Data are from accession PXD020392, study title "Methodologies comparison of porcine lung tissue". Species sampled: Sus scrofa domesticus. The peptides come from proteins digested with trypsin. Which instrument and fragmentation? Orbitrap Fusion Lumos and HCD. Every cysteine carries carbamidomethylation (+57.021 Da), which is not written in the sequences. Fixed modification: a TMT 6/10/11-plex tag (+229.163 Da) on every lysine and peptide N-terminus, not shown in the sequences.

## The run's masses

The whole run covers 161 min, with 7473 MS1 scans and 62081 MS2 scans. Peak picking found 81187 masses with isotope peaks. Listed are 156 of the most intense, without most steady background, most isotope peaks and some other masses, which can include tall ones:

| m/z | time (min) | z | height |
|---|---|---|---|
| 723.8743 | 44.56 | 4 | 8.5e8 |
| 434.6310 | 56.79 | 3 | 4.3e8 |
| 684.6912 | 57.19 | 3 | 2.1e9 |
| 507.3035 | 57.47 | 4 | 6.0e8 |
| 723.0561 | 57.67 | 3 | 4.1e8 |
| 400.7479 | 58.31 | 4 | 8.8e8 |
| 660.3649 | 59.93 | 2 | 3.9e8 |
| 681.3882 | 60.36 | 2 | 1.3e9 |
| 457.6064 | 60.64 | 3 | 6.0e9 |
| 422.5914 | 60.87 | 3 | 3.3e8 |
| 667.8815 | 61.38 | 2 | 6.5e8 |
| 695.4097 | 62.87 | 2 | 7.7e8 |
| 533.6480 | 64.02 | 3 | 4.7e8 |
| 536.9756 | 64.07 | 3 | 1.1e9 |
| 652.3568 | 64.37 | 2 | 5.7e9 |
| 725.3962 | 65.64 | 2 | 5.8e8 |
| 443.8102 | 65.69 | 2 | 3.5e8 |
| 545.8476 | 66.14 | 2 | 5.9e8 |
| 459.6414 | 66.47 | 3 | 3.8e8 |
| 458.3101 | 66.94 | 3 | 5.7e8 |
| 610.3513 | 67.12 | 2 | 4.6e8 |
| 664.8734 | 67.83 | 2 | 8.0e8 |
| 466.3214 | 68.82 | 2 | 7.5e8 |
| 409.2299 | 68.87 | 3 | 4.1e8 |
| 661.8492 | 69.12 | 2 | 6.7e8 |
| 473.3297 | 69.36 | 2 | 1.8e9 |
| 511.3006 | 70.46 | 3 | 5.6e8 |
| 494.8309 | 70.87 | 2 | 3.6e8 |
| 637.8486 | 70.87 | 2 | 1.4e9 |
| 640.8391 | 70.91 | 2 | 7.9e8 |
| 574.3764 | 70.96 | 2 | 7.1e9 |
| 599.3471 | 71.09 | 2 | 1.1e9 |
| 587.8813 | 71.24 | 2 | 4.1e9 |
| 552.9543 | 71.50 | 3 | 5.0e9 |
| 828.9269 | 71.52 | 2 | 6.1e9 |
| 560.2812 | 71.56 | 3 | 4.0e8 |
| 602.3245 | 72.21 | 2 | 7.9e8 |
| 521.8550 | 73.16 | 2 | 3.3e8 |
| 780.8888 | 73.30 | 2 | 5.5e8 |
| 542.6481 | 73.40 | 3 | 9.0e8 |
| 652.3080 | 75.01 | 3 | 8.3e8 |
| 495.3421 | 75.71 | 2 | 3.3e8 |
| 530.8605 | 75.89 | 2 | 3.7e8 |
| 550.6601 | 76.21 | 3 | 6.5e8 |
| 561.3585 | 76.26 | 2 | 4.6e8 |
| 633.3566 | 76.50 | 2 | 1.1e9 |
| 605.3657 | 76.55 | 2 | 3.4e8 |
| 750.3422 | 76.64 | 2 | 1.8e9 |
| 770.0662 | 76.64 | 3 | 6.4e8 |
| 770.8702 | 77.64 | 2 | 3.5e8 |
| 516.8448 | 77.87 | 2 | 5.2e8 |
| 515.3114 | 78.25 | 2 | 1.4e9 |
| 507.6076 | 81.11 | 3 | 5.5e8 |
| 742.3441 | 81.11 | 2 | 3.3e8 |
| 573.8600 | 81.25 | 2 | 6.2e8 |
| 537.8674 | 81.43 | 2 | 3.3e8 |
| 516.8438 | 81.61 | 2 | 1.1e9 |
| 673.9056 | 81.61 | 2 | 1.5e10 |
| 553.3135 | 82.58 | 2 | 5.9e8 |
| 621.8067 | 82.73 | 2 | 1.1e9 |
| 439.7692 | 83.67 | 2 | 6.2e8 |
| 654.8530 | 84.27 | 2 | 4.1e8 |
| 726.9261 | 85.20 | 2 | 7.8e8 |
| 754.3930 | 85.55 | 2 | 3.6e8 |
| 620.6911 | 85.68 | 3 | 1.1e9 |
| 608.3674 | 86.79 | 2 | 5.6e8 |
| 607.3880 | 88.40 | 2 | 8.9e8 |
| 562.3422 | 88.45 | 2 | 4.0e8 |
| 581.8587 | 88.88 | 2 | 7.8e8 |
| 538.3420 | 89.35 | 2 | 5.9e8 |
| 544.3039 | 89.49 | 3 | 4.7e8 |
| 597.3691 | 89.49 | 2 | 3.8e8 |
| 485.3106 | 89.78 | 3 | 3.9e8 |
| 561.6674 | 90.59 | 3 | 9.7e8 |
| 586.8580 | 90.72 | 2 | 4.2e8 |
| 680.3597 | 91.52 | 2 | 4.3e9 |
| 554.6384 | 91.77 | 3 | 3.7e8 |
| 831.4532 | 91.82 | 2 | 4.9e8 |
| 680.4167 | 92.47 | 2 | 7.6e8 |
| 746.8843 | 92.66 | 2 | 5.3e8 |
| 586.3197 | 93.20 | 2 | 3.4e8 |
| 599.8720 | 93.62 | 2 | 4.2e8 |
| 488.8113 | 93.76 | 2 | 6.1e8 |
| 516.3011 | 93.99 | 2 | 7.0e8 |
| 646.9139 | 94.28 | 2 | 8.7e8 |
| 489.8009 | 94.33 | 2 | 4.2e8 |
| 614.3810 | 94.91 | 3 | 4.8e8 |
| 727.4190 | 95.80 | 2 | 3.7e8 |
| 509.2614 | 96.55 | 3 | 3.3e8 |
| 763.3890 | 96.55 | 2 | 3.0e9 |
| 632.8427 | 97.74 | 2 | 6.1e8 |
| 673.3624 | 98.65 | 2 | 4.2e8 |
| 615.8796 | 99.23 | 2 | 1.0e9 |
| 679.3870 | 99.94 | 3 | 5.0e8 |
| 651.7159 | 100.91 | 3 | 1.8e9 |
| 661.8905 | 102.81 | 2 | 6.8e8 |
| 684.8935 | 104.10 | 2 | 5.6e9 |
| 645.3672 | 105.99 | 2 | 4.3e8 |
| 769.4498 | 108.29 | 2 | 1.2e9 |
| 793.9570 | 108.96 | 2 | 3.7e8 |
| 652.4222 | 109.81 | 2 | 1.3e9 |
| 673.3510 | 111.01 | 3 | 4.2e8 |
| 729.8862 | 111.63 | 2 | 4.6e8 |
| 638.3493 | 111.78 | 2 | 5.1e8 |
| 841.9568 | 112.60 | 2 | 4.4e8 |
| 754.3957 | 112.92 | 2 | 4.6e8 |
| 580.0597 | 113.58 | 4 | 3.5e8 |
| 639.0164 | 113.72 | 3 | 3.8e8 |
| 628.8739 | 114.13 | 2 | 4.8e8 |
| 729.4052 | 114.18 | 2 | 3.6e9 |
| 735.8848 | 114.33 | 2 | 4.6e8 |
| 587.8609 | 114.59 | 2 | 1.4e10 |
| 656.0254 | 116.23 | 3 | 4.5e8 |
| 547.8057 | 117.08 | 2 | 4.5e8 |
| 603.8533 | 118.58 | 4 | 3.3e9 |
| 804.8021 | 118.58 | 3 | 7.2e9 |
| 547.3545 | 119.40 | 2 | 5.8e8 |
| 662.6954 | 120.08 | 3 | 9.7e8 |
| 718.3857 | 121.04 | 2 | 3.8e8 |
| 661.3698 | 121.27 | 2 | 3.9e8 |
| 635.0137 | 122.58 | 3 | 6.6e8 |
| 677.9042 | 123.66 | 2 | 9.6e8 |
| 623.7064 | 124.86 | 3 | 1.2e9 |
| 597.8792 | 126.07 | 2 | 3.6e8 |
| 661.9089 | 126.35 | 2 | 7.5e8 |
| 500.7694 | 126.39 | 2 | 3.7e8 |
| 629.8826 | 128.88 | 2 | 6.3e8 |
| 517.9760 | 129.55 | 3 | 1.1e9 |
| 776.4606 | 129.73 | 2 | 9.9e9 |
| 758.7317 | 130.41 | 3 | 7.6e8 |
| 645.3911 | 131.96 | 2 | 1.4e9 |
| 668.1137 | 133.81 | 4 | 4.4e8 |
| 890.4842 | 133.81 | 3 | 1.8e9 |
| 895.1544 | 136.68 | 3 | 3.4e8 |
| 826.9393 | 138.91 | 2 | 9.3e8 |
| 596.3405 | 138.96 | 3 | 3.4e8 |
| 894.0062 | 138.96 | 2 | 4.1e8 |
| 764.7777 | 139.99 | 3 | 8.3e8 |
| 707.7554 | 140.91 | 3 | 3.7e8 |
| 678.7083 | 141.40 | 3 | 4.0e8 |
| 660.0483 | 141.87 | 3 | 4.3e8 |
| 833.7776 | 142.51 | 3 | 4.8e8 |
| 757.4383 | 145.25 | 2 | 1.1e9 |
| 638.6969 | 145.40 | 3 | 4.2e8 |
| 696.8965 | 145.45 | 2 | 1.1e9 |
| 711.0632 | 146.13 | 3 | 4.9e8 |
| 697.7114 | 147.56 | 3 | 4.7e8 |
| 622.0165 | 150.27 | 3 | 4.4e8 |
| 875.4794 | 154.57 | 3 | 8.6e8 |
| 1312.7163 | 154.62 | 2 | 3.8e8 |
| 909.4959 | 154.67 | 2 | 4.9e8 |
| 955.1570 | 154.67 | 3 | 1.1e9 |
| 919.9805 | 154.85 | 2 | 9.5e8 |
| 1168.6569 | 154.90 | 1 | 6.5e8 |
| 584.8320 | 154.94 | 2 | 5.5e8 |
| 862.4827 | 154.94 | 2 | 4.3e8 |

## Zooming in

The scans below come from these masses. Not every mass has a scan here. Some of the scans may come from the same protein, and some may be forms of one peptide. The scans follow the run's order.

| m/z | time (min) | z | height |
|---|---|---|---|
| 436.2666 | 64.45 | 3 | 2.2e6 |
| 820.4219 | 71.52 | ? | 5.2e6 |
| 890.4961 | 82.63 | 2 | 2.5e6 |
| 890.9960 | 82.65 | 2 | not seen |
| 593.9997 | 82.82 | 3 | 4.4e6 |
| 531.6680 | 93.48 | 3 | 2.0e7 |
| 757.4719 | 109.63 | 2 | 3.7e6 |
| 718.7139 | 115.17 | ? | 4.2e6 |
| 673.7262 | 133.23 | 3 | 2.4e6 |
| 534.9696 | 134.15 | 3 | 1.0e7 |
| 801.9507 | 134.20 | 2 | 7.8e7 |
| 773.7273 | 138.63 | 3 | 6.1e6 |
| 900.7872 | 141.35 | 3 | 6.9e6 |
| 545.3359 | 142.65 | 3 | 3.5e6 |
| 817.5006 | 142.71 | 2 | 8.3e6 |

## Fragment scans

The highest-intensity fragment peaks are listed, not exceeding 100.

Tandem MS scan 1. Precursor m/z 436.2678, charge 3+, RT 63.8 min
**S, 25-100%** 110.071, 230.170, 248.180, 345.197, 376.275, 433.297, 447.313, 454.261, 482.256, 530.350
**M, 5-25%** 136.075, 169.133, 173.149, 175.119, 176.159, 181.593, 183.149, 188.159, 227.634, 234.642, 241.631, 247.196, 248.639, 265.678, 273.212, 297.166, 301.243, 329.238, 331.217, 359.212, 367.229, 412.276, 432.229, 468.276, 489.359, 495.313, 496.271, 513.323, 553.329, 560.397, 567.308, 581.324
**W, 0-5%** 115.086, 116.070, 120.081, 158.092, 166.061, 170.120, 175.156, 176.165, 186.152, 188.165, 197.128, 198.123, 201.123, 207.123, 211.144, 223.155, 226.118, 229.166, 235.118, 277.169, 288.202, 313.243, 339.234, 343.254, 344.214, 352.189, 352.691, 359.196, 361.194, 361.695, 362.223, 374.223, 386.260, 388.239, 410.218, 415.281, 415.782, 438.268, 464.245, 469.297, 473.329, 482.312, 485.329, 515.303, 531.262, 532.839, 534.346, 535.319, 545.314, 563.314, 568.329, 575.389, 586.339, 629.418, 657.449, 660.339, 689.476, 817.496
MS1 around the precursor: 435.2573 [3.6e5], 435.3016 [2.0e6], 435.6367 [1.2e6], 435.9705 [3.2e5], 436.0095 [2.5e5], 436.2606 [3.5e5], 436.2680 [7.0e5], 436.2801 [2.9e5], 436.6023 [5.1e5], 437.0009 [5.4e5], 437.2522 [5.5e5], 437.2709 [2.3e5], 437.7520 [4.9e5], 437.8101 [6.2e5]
Fragment matches:
y1	376.275
y2	433.297
y3	530.350
y3++	265.678
y4	629.418
b1	345.197
b2	482.256
b2++	241.631
b3	581.324
y3-NH3	513.323
b2-H2O	464.245
b3-H2O	563.314
a2	454.261
a3	553.329
internal-VP-CO	169.133
internal-VP	197.128
Imm-H	110.071
cleaved tag	230.170
Best candidate: DHVPVPGK, probability 99%
Source protein: Amino acid transporter transmembrane domain-containing protein (A0A8D1WUI8)

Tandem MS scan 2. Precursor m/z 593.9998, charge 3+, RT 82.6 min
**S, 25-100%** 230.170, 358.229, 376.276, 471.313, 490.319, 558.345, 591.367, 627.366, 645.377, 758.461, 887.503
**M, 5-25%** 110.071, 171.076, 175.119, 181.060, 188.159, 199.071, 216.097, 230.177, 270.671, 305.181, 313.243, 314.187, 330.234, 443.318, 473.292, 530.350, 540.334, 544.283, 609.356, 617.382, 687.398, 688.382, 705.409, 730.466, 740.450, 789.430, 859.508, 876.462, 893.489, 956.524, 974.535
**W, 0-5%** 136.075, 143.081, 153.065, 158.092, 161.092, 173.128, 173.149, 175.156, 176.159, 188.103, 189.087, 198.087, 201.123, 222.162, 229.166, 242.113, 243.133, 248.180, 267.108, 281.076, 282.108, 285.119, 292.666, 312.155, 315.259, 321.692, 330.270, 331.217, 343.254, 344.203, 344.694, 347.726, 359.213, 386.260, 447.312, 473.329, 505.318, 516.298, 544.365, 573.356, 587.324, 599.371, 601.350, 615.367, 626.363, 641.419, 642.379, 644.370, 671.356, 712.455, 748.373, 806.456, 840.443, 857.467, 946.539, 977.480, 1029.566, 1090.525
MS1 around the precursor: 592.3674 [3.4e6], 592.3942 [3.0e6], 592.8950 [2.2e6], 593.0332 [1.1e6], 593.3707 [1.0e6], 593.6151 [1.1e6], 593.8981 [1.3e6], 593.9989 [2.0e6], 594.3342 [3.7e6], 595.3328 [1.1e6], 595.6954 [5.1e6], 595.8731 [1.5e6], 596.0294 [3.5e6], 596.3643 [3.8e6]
Fragment matches:
y1	376.276
y2	490.319
y3	591.367
y4	705.409
y5	806.456
y6	893.489
b1	358.229
b2	471.313
b3	558.345
b4	645.377
b5	758.461
b6	887.503
b7	974.535
y2-NH3	473.292
y3-H2O	573.356
y4-H2O	687.398
y4-NH3	688.382
y4-H2O++	344.203
y4-NH3++	344.694
y5-NH3	789.430
y6-NH3	876.462
b3-H2O	540.334
b4-H2O	627.366
b5-H2O	740.450
b7-H2O	956.524
a1	330.234
a2	443.318
a3	530.350
a4	617.382
a5	730.466
a6	859.508
a7	946.539
internal-ST-CO	161.092
internal-ST-H2O	171.076
internal-IS-CO	173.128
internal-TN-CO	188.103
internal-ST	189.087
internal-TN-H2O	198.087
internal-IS	201.123
internal-TN	216.097
internal-LE	243.133
cleaved tag	230.170
Best candidate: QISSLESTNTNK, probability 99%
Source protein: E3 UFM1-protein ligase 1 (UFL1, A0A4X1VI90)

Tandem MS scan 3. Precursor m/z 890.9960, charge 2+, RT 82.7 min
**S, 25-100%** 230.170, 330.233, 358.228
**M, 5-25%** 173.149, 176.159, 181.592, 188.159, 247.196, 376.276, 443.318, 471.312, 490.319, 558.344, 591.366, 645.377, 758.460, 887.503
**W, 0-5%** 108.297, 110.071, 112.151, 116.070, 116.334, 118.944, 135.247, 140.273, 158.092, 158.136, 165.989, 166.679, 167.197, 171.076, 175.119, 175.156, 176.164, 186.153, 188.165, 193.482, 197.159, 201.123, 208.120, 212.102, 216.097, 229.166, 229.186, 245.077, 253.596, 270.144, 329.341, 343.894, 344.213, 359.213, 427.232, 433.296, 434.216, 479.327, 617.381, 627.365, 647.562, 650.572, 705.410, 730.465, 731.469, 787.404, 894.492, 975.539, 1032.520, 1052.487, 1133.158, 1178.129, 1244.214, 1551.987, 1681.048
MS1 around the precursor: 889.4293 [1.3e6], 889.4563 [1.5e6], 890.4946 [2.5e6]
Fragment matches:
y1	376.276
y2	490.319
y3	591.366
y4	705.410
b1	358.228
b2	471.312
b3	558.344
b4	645.377
b5	758.460
b6	887.503
b4-H2O	627.365
a1	330.233
a2	443.318
a4	617.381
a5	730.465
cleaved tag	230.170
a5 iso1	731.469
Best candidate: QISSLESTNTNK selected as M+1, probability 99%
Source protein: E3 UFM1-protein ligase 1 (UFL1, A0A4X1VI90)

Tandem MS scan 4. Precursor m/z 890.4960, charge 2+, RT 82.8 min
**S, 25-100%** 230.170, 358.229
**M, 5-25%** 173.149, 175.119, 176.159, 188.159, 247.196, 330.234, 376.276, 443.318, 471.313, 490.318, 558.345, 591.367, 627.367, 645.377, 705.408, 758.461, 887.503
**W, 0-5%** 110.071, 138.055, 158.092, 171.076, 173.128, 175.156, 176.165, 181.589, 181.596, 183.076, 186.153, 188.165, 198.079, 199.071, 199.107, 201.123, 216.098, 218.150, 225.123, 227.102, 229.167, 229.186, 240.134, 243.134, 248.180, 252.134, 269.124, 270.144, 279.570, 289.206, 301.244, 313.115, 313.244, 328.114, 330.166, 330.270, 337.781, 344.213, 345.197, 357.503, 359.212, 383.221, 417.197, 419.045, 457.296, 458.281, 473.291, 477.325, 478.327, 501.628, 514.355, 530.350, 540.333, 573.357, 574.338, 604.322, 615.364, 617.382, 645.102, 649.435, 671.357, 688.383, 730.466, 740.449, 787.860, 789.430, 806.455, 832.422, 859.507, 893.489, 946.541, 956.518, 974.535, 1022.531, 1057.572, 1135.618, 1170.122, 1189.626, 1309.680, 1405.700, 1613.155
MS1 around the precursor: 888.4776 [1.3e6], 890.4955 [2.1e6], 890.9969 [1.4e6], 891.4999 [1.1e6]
The same neutral mass as scan 2, at another charge and at about the same time. Recurring here: that scan's b6, b7, y1, y2, y3, y4, y5 and y6.
Fragment matches:
y1	376.276
y2	490.318
y3	591.367
y4	705.408
y5	806.455
y6	893.489
y7	1022.531
y8	1135.618
y10	1309.680
b1	358.229
b2	471.313
b3	558.345
b4	645.377
b5	758.461
b6	887.503
b7	974.535
b9	1189.626
y2-NH3	473.291
y3-H2O	573.357
y3-NH3	574.338
y4-NH3	688.383
y5-NH3	789.430
b3-H2O	540.333
b4-H2O	627.367
b5-H2O	740.449
b7-H2O	956.518
b8-H2O	1057.572
a1	330.234
a2	443.318
a3	530.350
a4	617.382
a5	730.466
a6	859.507
a7	946.541
internal-IS-CO	173.128
internal-IS	201.123
internal-TN	216.098
internal-LE-H2O	225.123
internal-LE	243.134
internal-SLE	330.166
internal-SSLE	417.197
cleaved tag	230.170
Best candidate: QISSLESTNTNK, probability 99%
Source protein: E3 UFM1-protein ligase 1 (UFL1, A0A4X1VI90)

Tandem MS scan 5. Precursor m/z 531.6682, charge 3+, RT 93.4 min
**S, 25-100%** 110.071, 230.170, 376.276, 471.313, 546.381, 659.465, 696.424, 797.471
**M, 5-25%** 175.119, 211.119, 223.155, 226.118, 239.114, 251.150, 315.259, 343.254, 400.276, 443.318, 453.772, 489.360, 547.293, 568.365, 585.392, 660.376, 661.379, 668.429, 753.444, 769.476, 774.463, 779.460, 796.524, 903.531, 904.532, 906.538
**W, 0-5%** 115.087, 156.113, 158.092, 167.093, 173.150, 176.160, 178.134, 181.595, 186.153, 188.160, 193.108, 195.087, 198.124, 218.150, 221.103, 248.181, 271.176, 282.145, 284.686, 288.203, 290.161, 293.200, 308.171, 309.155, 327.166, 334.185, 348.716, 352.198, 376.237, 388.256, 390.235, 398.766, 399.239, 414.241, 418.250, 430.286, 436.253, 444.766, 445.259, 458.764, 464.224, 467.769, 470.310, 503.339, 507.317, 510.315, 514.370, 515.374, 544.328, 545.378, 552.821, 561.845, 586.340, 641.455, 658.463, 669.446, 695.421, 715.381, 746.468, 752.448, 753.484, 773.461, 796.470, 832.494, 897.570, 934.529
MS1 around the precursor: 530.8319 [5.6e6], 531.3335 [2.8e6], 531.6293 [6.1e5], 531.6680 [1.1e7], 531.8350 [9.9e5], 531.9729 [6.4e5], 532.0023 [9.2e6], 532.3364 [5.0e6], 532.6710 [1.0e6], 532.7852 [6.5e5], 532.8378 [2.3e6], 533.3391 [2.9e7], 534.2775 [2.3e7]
Fragment matches:
y1	376.276
y2	489.360
y3	546.381
y4	659.465
y5	796.524
y5++	398.766
y6	897.570
y8++	561.845
b1	343.254
b2	400.276
b3	471.313
b4	568.365
b5	696.424
b6	797.471
b7	934.529
b7++	467.769
b9++	552.821
y4-H2O	641.455
b6-H2O	779.460
b7-H2O++	458.764
a1	315.259
a3	443.318
a5	668.429
a6	769.476
a7	906.538
internal-PQ-CO	198.124
internal-TH-CO	211.119
internal-TH-H2O	221.103
internal-HL-CO	223.155
internal-PQ	226.118
internal-TH	239.114
internal-HL	251.150
internal-HLG	308.171
internal-PQT-H2O	309.155
internal-PQT	327.166
internal-THL-H2O	334.185
internal-THL	352.198
internal-PQTH	464.224
Imm-H	110.071
cleaved tag	230.170
Best candidate: LGAPQTHLGLK, probability 99%
Source protein: Chymotrypsin C (CTRC, A0A8D0YYP5)

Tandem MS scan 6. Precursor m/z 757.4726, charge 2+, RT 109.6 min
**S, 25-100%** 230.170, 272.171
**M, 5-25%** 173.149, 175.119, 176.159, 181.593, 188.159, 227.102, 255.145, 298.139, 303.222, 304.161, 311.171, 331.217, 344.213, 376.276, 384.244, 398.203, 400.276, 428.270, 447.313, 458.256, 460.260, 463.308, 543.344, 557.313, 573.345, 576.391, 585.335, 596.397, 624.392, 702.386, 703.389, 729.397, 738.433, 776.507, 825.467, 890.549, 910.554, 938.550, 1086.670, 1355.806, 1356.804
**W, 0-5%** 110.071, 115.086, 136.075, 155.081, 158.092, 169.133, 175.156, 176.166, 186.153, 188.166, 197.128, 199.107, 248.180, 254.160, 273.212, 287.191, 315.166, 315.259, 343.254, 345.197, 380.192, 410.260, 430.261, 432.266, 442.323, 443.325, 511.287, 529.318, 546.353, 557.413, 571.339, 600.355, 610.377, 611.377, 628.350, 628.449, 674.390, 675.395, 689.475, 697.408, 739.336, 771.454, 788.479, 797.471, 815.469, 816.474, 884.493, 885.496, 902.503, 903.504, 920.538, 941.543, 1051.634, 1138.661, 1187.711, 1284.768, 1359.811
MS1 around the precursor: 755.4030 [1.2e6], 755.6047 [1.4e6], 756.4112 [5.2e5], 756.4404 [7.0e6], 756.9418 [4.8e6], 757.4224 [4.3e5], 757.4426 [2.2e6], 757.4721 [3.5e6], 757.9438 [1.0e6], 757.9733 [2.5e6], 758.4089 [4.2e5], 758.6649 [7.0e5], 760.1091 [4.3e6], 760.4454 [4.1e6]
Fragment matches:
y1	376.276
y2	463.308
y3	576.391
y4	689.475
y5	776.507
y6	890.549
y8	1086.670
y9	1187.711
b2	428.270
b4	624.392
b5	738.433
b6	825.467
b7	938.550
b8	1051.634
b9	1138.661
b2-H2O	410.260
b7-H2O	920.538
a2	400.276
a4	596.397
a6	797.471
a7	910.554
internal-PVN	311.171
internal-NSL	315.166
internal-PVNS	398.203
internal-PVNSL	511.287
cleaved tag	230.170
Best candidate: PTPVNSLISK, probability 99%
Source protein: E3 UFM1-protein ligase 1 (UFL1, A0A4X1VI90)

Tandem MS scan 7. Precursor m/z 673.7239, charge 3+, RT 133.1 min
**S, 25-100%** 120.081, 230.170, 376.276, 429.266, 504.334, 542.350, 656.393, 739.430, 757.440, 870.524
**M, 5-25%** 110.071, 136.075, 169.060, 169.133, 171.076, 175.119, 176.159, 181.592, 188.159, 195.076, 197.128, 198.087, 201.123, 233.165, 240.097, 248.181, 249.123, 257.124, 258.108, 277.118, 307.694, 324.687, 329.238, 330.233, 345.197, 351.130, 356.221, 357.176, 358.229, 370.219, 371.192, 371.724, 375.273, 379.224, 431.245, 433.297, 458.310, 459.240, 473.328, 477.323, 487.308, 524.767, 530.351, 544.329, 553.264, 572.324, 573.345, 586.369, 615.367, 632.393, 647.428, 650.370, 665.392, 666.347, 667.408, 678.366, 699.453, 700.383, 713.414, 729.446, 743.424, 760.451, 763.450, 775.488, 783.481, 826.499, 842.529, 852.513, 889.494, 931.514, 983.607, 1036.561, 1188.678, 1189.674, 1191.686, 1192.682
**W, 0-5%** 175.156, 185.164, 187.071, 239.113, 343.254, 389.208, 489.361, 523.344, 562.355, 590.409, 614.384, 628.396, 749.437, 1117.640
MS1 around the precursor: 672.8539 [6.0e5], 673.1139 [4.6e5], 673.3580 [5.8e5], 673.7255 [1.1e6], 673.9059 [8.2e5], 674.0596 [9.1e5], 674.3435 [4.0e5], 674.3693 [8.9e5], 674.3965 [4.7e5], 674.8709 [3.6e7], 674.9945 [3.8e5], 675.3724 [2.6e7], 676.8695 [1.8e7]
Fragment matches:
y1	376.276
y2	504.334
y3	632.393
y4	760.451
y5	889.494
y6	1036.561
b1	358.229
b2	429.266
b3	542.350
b4	656.393
b5	757.440
b6	870.524
b7	983.607
y2-NH3	487.308
y3-H2O	614.384
y3-NH3	615.367
y4-NH3	743.424
b5-H2O	739.430
b6-H2O	852.513
a1	330.233
a4	628.396
a5	729.446
a6	842.529
internal-EQ-H2O	240.097
internal-FE-CO	249.123
internal-QQ	257.124
internal-EQ	258.108
internal-FE	277.118
Imm-F	120.081
cleaved tag	230.170
Best candidate: QALNTLLFEQQQK, probability 99%
Source protein: Amino acid transporter transmembrane domain-containing protein (A0A8D1WUI8)

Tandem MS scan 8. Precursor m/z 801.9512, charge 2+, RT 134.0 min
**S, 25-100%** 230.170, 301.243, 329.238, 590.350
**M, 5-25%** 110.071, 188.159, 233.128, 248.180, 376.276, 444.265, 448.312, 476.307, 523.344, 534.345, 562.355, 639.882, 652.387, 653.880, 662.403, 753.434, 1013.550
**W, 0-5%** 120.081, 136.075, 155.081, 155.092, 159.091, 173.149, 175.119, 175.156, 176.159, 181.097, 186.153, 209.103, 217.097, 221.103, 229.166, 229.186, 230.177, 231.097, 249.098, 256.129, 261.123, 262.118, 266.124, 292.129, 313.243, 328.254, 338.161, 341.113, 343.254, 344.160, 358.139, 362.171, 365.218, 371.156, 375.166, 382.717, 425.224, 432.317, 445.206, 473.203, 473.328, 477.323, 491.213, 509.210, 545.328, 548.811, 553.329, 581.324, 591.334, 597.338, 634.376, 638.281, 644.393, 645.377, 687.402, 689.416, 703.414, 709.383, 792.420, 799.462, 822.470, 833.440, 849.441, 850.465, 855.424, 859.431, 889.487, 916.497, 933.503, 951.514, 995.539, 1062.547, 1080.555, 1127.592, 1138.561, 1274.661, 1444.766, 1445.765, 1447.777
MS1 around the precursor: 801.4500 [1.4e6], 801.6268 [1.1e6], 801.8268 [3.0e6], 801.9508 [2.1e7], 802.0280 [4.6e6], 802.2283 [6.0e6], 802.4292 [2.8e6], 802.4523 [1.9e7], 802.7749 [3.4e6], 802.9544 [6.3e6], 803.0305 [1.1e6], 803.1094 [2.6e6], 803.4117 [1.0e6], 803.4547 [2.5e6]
Fragment matches:
y1	376.276
y2	523.344
y3	652.387
y4	753.434
y5	916.497
y6	1013.550
y7	1127.592
y8	1274.661
b1	329.238
b2	476.307
b3	590.350
b4	687.402
b5	850.465
b6	951.514
b7	1080.555
y3-H2O	634.376
y6-H2O	995.539
b5-NH3	833.440
b6-H2O	933.503
b7-H2O	1062.547
a1	301.243
a2	448.312
a3	562.355
a5	822.470
internal-TE	231.097
internal-PY-CO	233.128
internal-PY	261.123
internal-FN	262.118
internal-PYT-H2O	344.160
internal-PYT	362.171
internal-NPY	375.166
internal-PYTE	491.213
internal-PYTEF	638.281
Imm-F	120.081
Imm-Y	136.075
cleaved tag	230.170
Best candidate: VFNPYTEFK, probability 99%
Source protein: Chymotrypsin C (CTRC, A0A8D0YYP5)

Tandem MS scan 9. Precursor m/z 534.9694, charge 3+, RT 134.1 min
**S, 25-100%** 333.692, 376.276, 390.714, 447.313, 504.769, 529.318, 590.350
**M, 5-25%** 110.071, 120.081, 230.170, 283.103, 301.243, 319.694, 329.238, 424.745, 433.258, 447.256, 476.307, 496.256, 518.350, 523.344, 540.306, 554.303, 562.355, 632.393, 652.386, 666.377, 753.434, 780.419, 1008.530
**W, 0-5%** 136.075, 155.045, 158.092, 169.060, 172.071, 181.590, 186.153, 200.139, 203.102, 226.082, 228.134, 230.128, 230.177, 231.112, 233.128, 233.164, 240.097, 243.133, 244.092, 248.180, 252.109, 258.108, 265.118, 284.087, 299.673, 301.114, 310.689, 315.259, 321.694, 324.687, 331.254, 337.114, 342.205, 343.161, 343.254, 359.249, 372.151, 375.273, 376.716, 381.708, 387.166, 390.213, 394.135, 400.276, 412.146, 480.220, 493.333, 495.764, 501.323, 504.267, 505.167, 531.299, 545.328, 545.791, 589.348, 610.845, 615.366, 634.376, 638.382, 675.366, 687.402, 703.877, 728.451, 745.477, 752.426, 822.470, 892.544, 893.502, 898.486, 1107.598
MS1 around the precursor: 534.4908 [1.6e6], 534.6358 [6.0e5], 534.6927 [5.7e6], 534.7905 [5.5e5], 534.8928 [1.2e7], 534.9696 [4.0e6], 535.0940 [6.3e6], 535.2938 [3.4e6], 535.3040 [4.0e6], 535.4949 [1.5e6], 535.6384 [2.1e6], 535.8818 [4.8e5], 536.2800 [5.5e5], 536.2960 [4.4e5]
The same neutral mass as scan 8, at another charge and at about the same time. The peaks in common include scan 8's b1, b2, b3, b4, y1, y2, y3 and y4.
Fragment matches:
y1	376.276
y2	523.344
y3	652.386
y4	753.434
b1	329.238
b2	476.307
b3	590.350
b4	687.402
y1-NH3	359.249
y3-H2O	634.376
y5-H2O	898.486
a1	301.243
a3	562.355
Imm-F	120.081
Imm-Y	136.075
cleaved tag	230.170
Best candidate: VFNPYTEFK, probability 99%
Source protein: Chymotrypsin C (CTRC, A0A8D0YYP5)
Probable second peptide in the scan: LGEHNIDVLEGNEQFINAAK [z=5] - b2 400.276, y2 447.313, y3 518.350, b3 529.318, y4 632.393, b4 666.377, y5 745.477, b5 780.419, y6 892.544, b6 893.502, b7 1008.530, b8 1107.598

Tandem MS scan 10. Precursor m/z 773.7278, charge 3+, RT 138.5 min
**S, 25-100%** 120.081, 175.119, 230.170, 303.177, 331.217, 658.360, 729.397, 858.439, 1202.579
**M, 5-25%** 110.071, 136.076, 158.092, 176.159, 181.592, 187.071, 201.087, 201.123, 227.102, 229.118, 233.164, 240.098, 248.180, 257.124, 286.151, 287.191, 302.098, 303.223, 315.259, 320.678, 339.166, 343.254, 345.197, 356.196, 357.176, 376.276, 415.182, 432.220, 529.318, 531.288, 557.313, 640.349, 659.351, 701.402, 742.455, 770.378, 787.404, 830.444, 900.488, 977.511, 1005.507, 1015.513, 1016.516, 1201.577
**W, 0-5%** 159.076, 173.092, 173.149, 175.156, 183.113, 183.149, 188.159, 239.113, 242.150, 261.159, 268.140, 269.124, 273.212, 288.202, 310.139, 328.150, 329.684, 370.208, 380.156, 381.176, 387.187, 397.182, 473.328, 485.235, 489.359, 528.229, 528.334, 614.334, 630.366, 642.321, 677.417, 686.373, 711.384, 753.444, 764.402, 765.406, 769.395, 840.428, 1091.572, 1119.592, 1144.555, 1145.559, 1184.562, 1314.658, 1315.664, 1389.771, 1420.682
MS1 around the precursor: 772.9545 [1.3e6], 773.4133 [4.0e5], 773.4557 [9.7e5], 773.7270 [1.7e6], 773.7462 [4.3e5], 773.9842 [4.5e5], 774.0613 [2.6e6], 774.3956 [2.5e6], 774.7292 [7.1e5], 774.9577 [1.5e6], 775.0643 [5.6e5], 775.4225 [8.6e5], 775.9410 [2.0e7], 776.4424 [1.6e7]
Fragment matches:
y1	175.119
y2	303.177
y3	432.220
y4	531.288
y5	659.351
y6	787.404
y7	900.488
y8	1015.513
y9	1144.555
y10	1201.577
y11	1314.658
b1	331.217
b3	557.313
b4	658.360
b5	729.397
b6	858.439
b7	1005.507
y1-NH3	158.092
y2-NH3	286.151
y5-NH3	642.321
y6-H2O	769.395
y6-NH3	770.378
y10-NH3	1184.562
b4-H2O	640.349
b5-H2O	711.384
b6-H2O	840.428
a1	303.223
a3	529.318
a4	630.366
a5	701.402
a6	830.444
a7	977.511
internal-GE-CO	159.076
internal-TA	173.092
internal-GE	187.071
internal-AE	201.087
internal-DL-CO	201.123
internal-PE	227.102
internal-DL	229.118
internal-FL-CO	233.164
internal-LQ	242.150
internal-QQ	257.124
internal-FL	261.159
internal-GED	302.098
internal-PET-H2O	310.139
internal-PET	328.150
internal-DLQ	357.176
internal-LQQ	370.208
internal-LGED	415.182
internal-DLQQ	485.235
internal-PETAE	528.229
Imm-F	120.081
cleaved tag	230.170
y8 iso1	1016.516
y9 iso1	1145.559
y10 iso1	1202.579
y11 iso1	1315.664
Best candidate: TPETAEFLGEDLQQVEQR, probability 99%
Source protein: SH3 domain-binding protein 1 (A0A8D1UEL5)

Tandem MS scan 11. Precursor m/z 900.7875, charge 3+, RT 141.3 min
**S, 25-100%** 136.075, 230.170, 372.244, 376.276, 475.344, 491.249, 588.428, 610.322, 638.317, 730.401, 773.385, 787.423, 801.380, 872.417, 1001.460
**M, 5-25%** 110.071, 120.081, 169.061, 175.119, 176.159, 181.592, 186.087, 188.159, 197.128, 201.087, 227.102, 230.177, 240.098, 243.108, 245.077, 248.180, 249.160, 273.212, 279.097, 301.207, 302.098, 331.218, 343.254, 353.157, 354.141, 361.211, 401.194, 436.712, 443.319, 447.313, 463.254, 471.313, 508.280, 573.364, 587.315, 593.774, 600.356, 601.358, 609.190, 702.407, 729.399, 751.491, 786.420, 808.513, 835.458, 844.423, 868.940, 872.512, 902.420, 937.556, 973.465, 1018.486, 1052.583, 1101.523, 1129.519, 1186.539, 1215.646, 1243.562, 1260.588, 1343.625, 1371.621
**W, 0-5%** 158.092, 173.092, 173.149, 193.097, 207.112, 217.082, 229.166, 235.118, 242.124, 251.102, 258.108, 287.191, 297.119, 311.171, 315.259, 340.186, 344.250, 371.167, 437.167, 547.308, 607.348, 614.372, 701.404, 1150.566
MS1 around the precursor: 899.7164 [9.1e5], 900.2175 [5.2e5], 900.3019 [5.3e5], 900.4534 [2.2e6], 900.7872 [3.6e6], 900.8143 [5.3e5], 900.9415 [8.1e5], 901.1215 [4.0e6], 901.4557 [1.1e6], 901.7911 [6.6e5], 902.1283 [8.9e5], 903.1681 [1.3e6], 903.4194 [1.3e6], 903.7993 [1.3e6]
Fragment matches: none
Best candidate: unknown
Several fragments fit a peptide of similar m/z: TCFYAEQGGQIYDEGYLVK [z=3] - y1 376.276, y2 475.344, b2 491.249, y3 588.428, b3 638.317, y4 751.491, b4 801.380, y5 808.513, b5 872.417, y6 937.556, b6 1001.460, y7 1052.583, b7 1129.519, b8 1186.539, y8 1215.646, b9 1243.562, b10 1371.621

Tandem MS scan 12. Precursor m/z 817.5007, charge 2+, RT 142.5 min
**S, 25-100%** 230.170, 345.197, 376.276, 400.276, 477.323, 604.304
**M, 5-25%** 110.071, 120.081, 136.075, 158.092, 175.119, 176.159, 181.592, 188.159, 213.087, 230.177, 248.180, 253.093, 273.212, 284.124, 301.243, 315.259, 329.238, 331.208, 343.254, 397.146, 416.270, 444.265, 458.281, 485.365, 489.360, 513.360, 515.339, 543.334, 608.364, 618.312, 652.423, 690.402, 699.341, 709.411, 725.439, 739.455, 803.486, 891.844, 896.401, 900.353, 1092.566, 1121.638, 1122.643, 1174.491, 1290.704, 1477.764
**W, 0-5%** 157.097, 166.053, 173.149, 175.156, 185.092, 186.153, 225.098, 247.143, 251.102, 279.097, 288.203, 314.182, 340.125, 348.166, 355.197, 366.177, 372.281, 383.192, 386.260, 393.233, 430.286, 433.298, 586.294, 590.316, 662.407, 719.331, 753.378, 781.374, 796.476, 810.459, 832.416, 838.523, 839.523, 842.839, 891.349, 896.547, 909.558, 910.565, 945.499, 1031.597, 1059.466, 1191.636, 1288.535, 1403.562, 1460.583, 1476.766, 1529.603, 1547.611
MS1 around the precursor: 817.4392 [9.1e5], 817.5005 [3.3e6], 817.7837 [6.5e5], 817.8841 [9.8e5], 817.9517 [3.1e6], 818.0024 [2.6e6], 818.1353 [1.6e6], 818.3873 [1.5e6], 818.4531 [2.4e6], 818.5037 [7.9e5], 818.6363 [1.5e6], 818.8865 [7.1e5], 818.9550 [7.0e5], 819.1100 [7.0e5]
Fragment matches:
y1	376.276
y2	489.360
y3	652.423
y4	739.455
y5	838.523
y6	909.558
y8	1121.638
b1	343.254
b2	400.276
b3	513.360
b5	725.439
b6	796.476
a1	315.259
a2	372.281
a3	485.365
internal-PDA	284.124
internal-GIPD	383.192
Imm-Y	136.075
cleaved tag	230.170
y5 iso1	839.523
Best candidate: LGIPDAVSYIK, probability 99%
Source protein: E3 UFM1-protein ligase 1 (UFL1, A0A4X1VI90)
Probable second peptide in the scan: VECYDYDNDGSHDLIGTFQTTMTK [z=4] - b2 458.281, y2 477.323, y3 608.364, b3 618.312, y4 709.411, b4 781.374, y5 810.459, b5 896.401, b6 1059.466, b7 1174.491, b8 1288.535, b9 1403.562, b10 1460.583, b11 1547.611

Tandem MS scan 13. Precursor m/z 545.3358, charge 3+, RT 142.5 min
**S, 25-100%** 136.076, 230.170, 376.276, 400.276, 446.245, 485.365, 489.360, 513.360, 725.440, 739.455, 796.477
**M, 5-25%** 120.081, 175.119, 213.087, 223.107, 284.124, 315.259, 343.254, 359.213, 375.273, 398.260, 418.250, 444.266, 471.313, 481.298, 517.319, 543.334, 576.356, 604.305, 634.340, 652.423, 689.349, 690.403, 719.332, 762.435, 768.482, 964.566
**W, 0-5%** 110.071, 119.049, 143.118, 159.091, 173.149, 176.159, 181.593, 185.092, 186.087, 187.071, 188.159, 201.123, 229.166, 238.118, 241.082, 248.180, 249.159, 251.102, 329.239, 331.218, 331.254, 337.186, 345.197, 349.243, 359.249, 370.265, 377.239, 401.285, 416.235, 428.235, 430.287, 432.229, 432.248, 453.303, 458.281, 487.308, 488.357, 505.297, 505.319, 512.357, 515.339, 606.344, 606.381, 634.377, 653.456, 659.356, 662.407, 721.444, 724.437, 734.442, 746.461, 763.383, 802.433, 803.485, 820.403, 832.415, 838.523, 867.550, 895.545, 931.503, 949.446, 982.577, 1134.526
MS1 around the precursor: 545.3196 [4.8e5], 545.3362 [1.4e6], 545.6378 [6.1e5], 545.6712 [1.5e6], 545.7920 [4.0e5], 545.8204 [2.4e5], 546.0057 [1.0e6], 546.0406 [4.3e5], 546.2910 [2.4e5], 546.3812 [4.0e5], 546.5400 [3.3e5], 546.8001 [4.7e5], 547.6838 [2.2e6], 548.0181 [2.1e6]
The same neutral mass as scan 12, at another charge and at about the same time. Recurring here: scan 12's b3, b5, b6, y1, y2, y3, y4 and y5.
Fragment matches:
y1	376.276
y2	489.360
y3	652.423
y4	739.455
y5	838.523
b1	343.254
b2	400.276
b3	513.360
b5	725.440
b6	796.477
b7	895.545
b8	982.577
y1-NH3	359.249
y4-H2O	721.444
b8-H2O	964.566
a1	315.259
a3	485.365
a6	768.482
a7	867.550
internal-PD-CO	185.092
internal-DA	187.071
internal-PD	213.087
internal-SY-CO	223.107
internal-SY	251.102
internal-PDA	284.124
Imm-Y	136.076
cleaved tag	230.170
Best candidate: LGIPDAVSYIK, probability 99%
Source protein: E3 UFM1-protein ligase 1 (UFL1, A0A4X1VI90)

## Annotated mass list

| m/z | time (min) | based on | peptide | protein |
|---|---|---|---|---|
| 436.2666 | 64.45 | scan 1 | DHVPVPGK | Amino acid transporter transmembrane domain-containing protein (A0A8D1WUI8) |
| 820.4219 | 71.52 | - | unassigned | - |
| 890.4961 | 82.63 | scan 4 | QISSLESTNTNK | UFL1 |
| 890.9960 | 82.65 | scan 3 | QISSLESTNTNK selected as M+1 | UFL1 |
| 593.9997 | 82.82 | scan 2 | QISSLESTNTNK | UFL1 |
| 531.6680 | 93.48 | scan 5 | LGAPQTHLGLK | CTRC |
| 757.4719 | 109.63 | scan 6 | PTPVNSLISK | UFL1 |
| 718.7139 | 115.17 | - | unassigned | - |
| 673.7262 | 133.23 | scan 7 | QALNTLLFEQQQK | Amino acid transporter transmembrane domain-containing protein (A0A8D1WUI8) |
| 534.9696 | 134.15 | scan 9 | VFNPYTEFK | CTRC |
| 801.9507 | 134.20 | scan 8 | VFNPYTEFK | CTRC |
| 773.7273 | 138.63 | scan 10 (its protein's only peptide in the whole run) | TPETAEFLGEDLQQVEQR | SH3 domain-binding protein 1 (A0A8D1UEL5) (rests on one peptide) |
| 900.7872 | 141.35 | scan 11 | unassigned | - |
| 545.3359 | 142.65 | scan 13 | LGIPDAVSYIK | UFL1 |
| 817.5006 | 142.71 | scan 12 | LGIPDAVSYIK | UFL1 |

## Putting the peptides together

- Scans 1 and 7: 2 peptides of Amino acid transporter transmembrane domain-containing protein (A0A8D1WUI8). These scans cover residues 345-357 and 985-992 of its 1107 residues.
- Scans 2, 3, 4, 6, 12 and 13: 3 peptides of E3 UFM1-protein ligase 1 (UFL1, A0A4X1VI90). These scans cover residues 200-209, 275-285 and 403-414 of its 792 residues.
- Scans 5, 8 and 9: 2 peptides of Chymotrypsin C (CTRC, A0A8D0YYP5). These scans cover residues 78-86 and 123-133 of its 245 residues.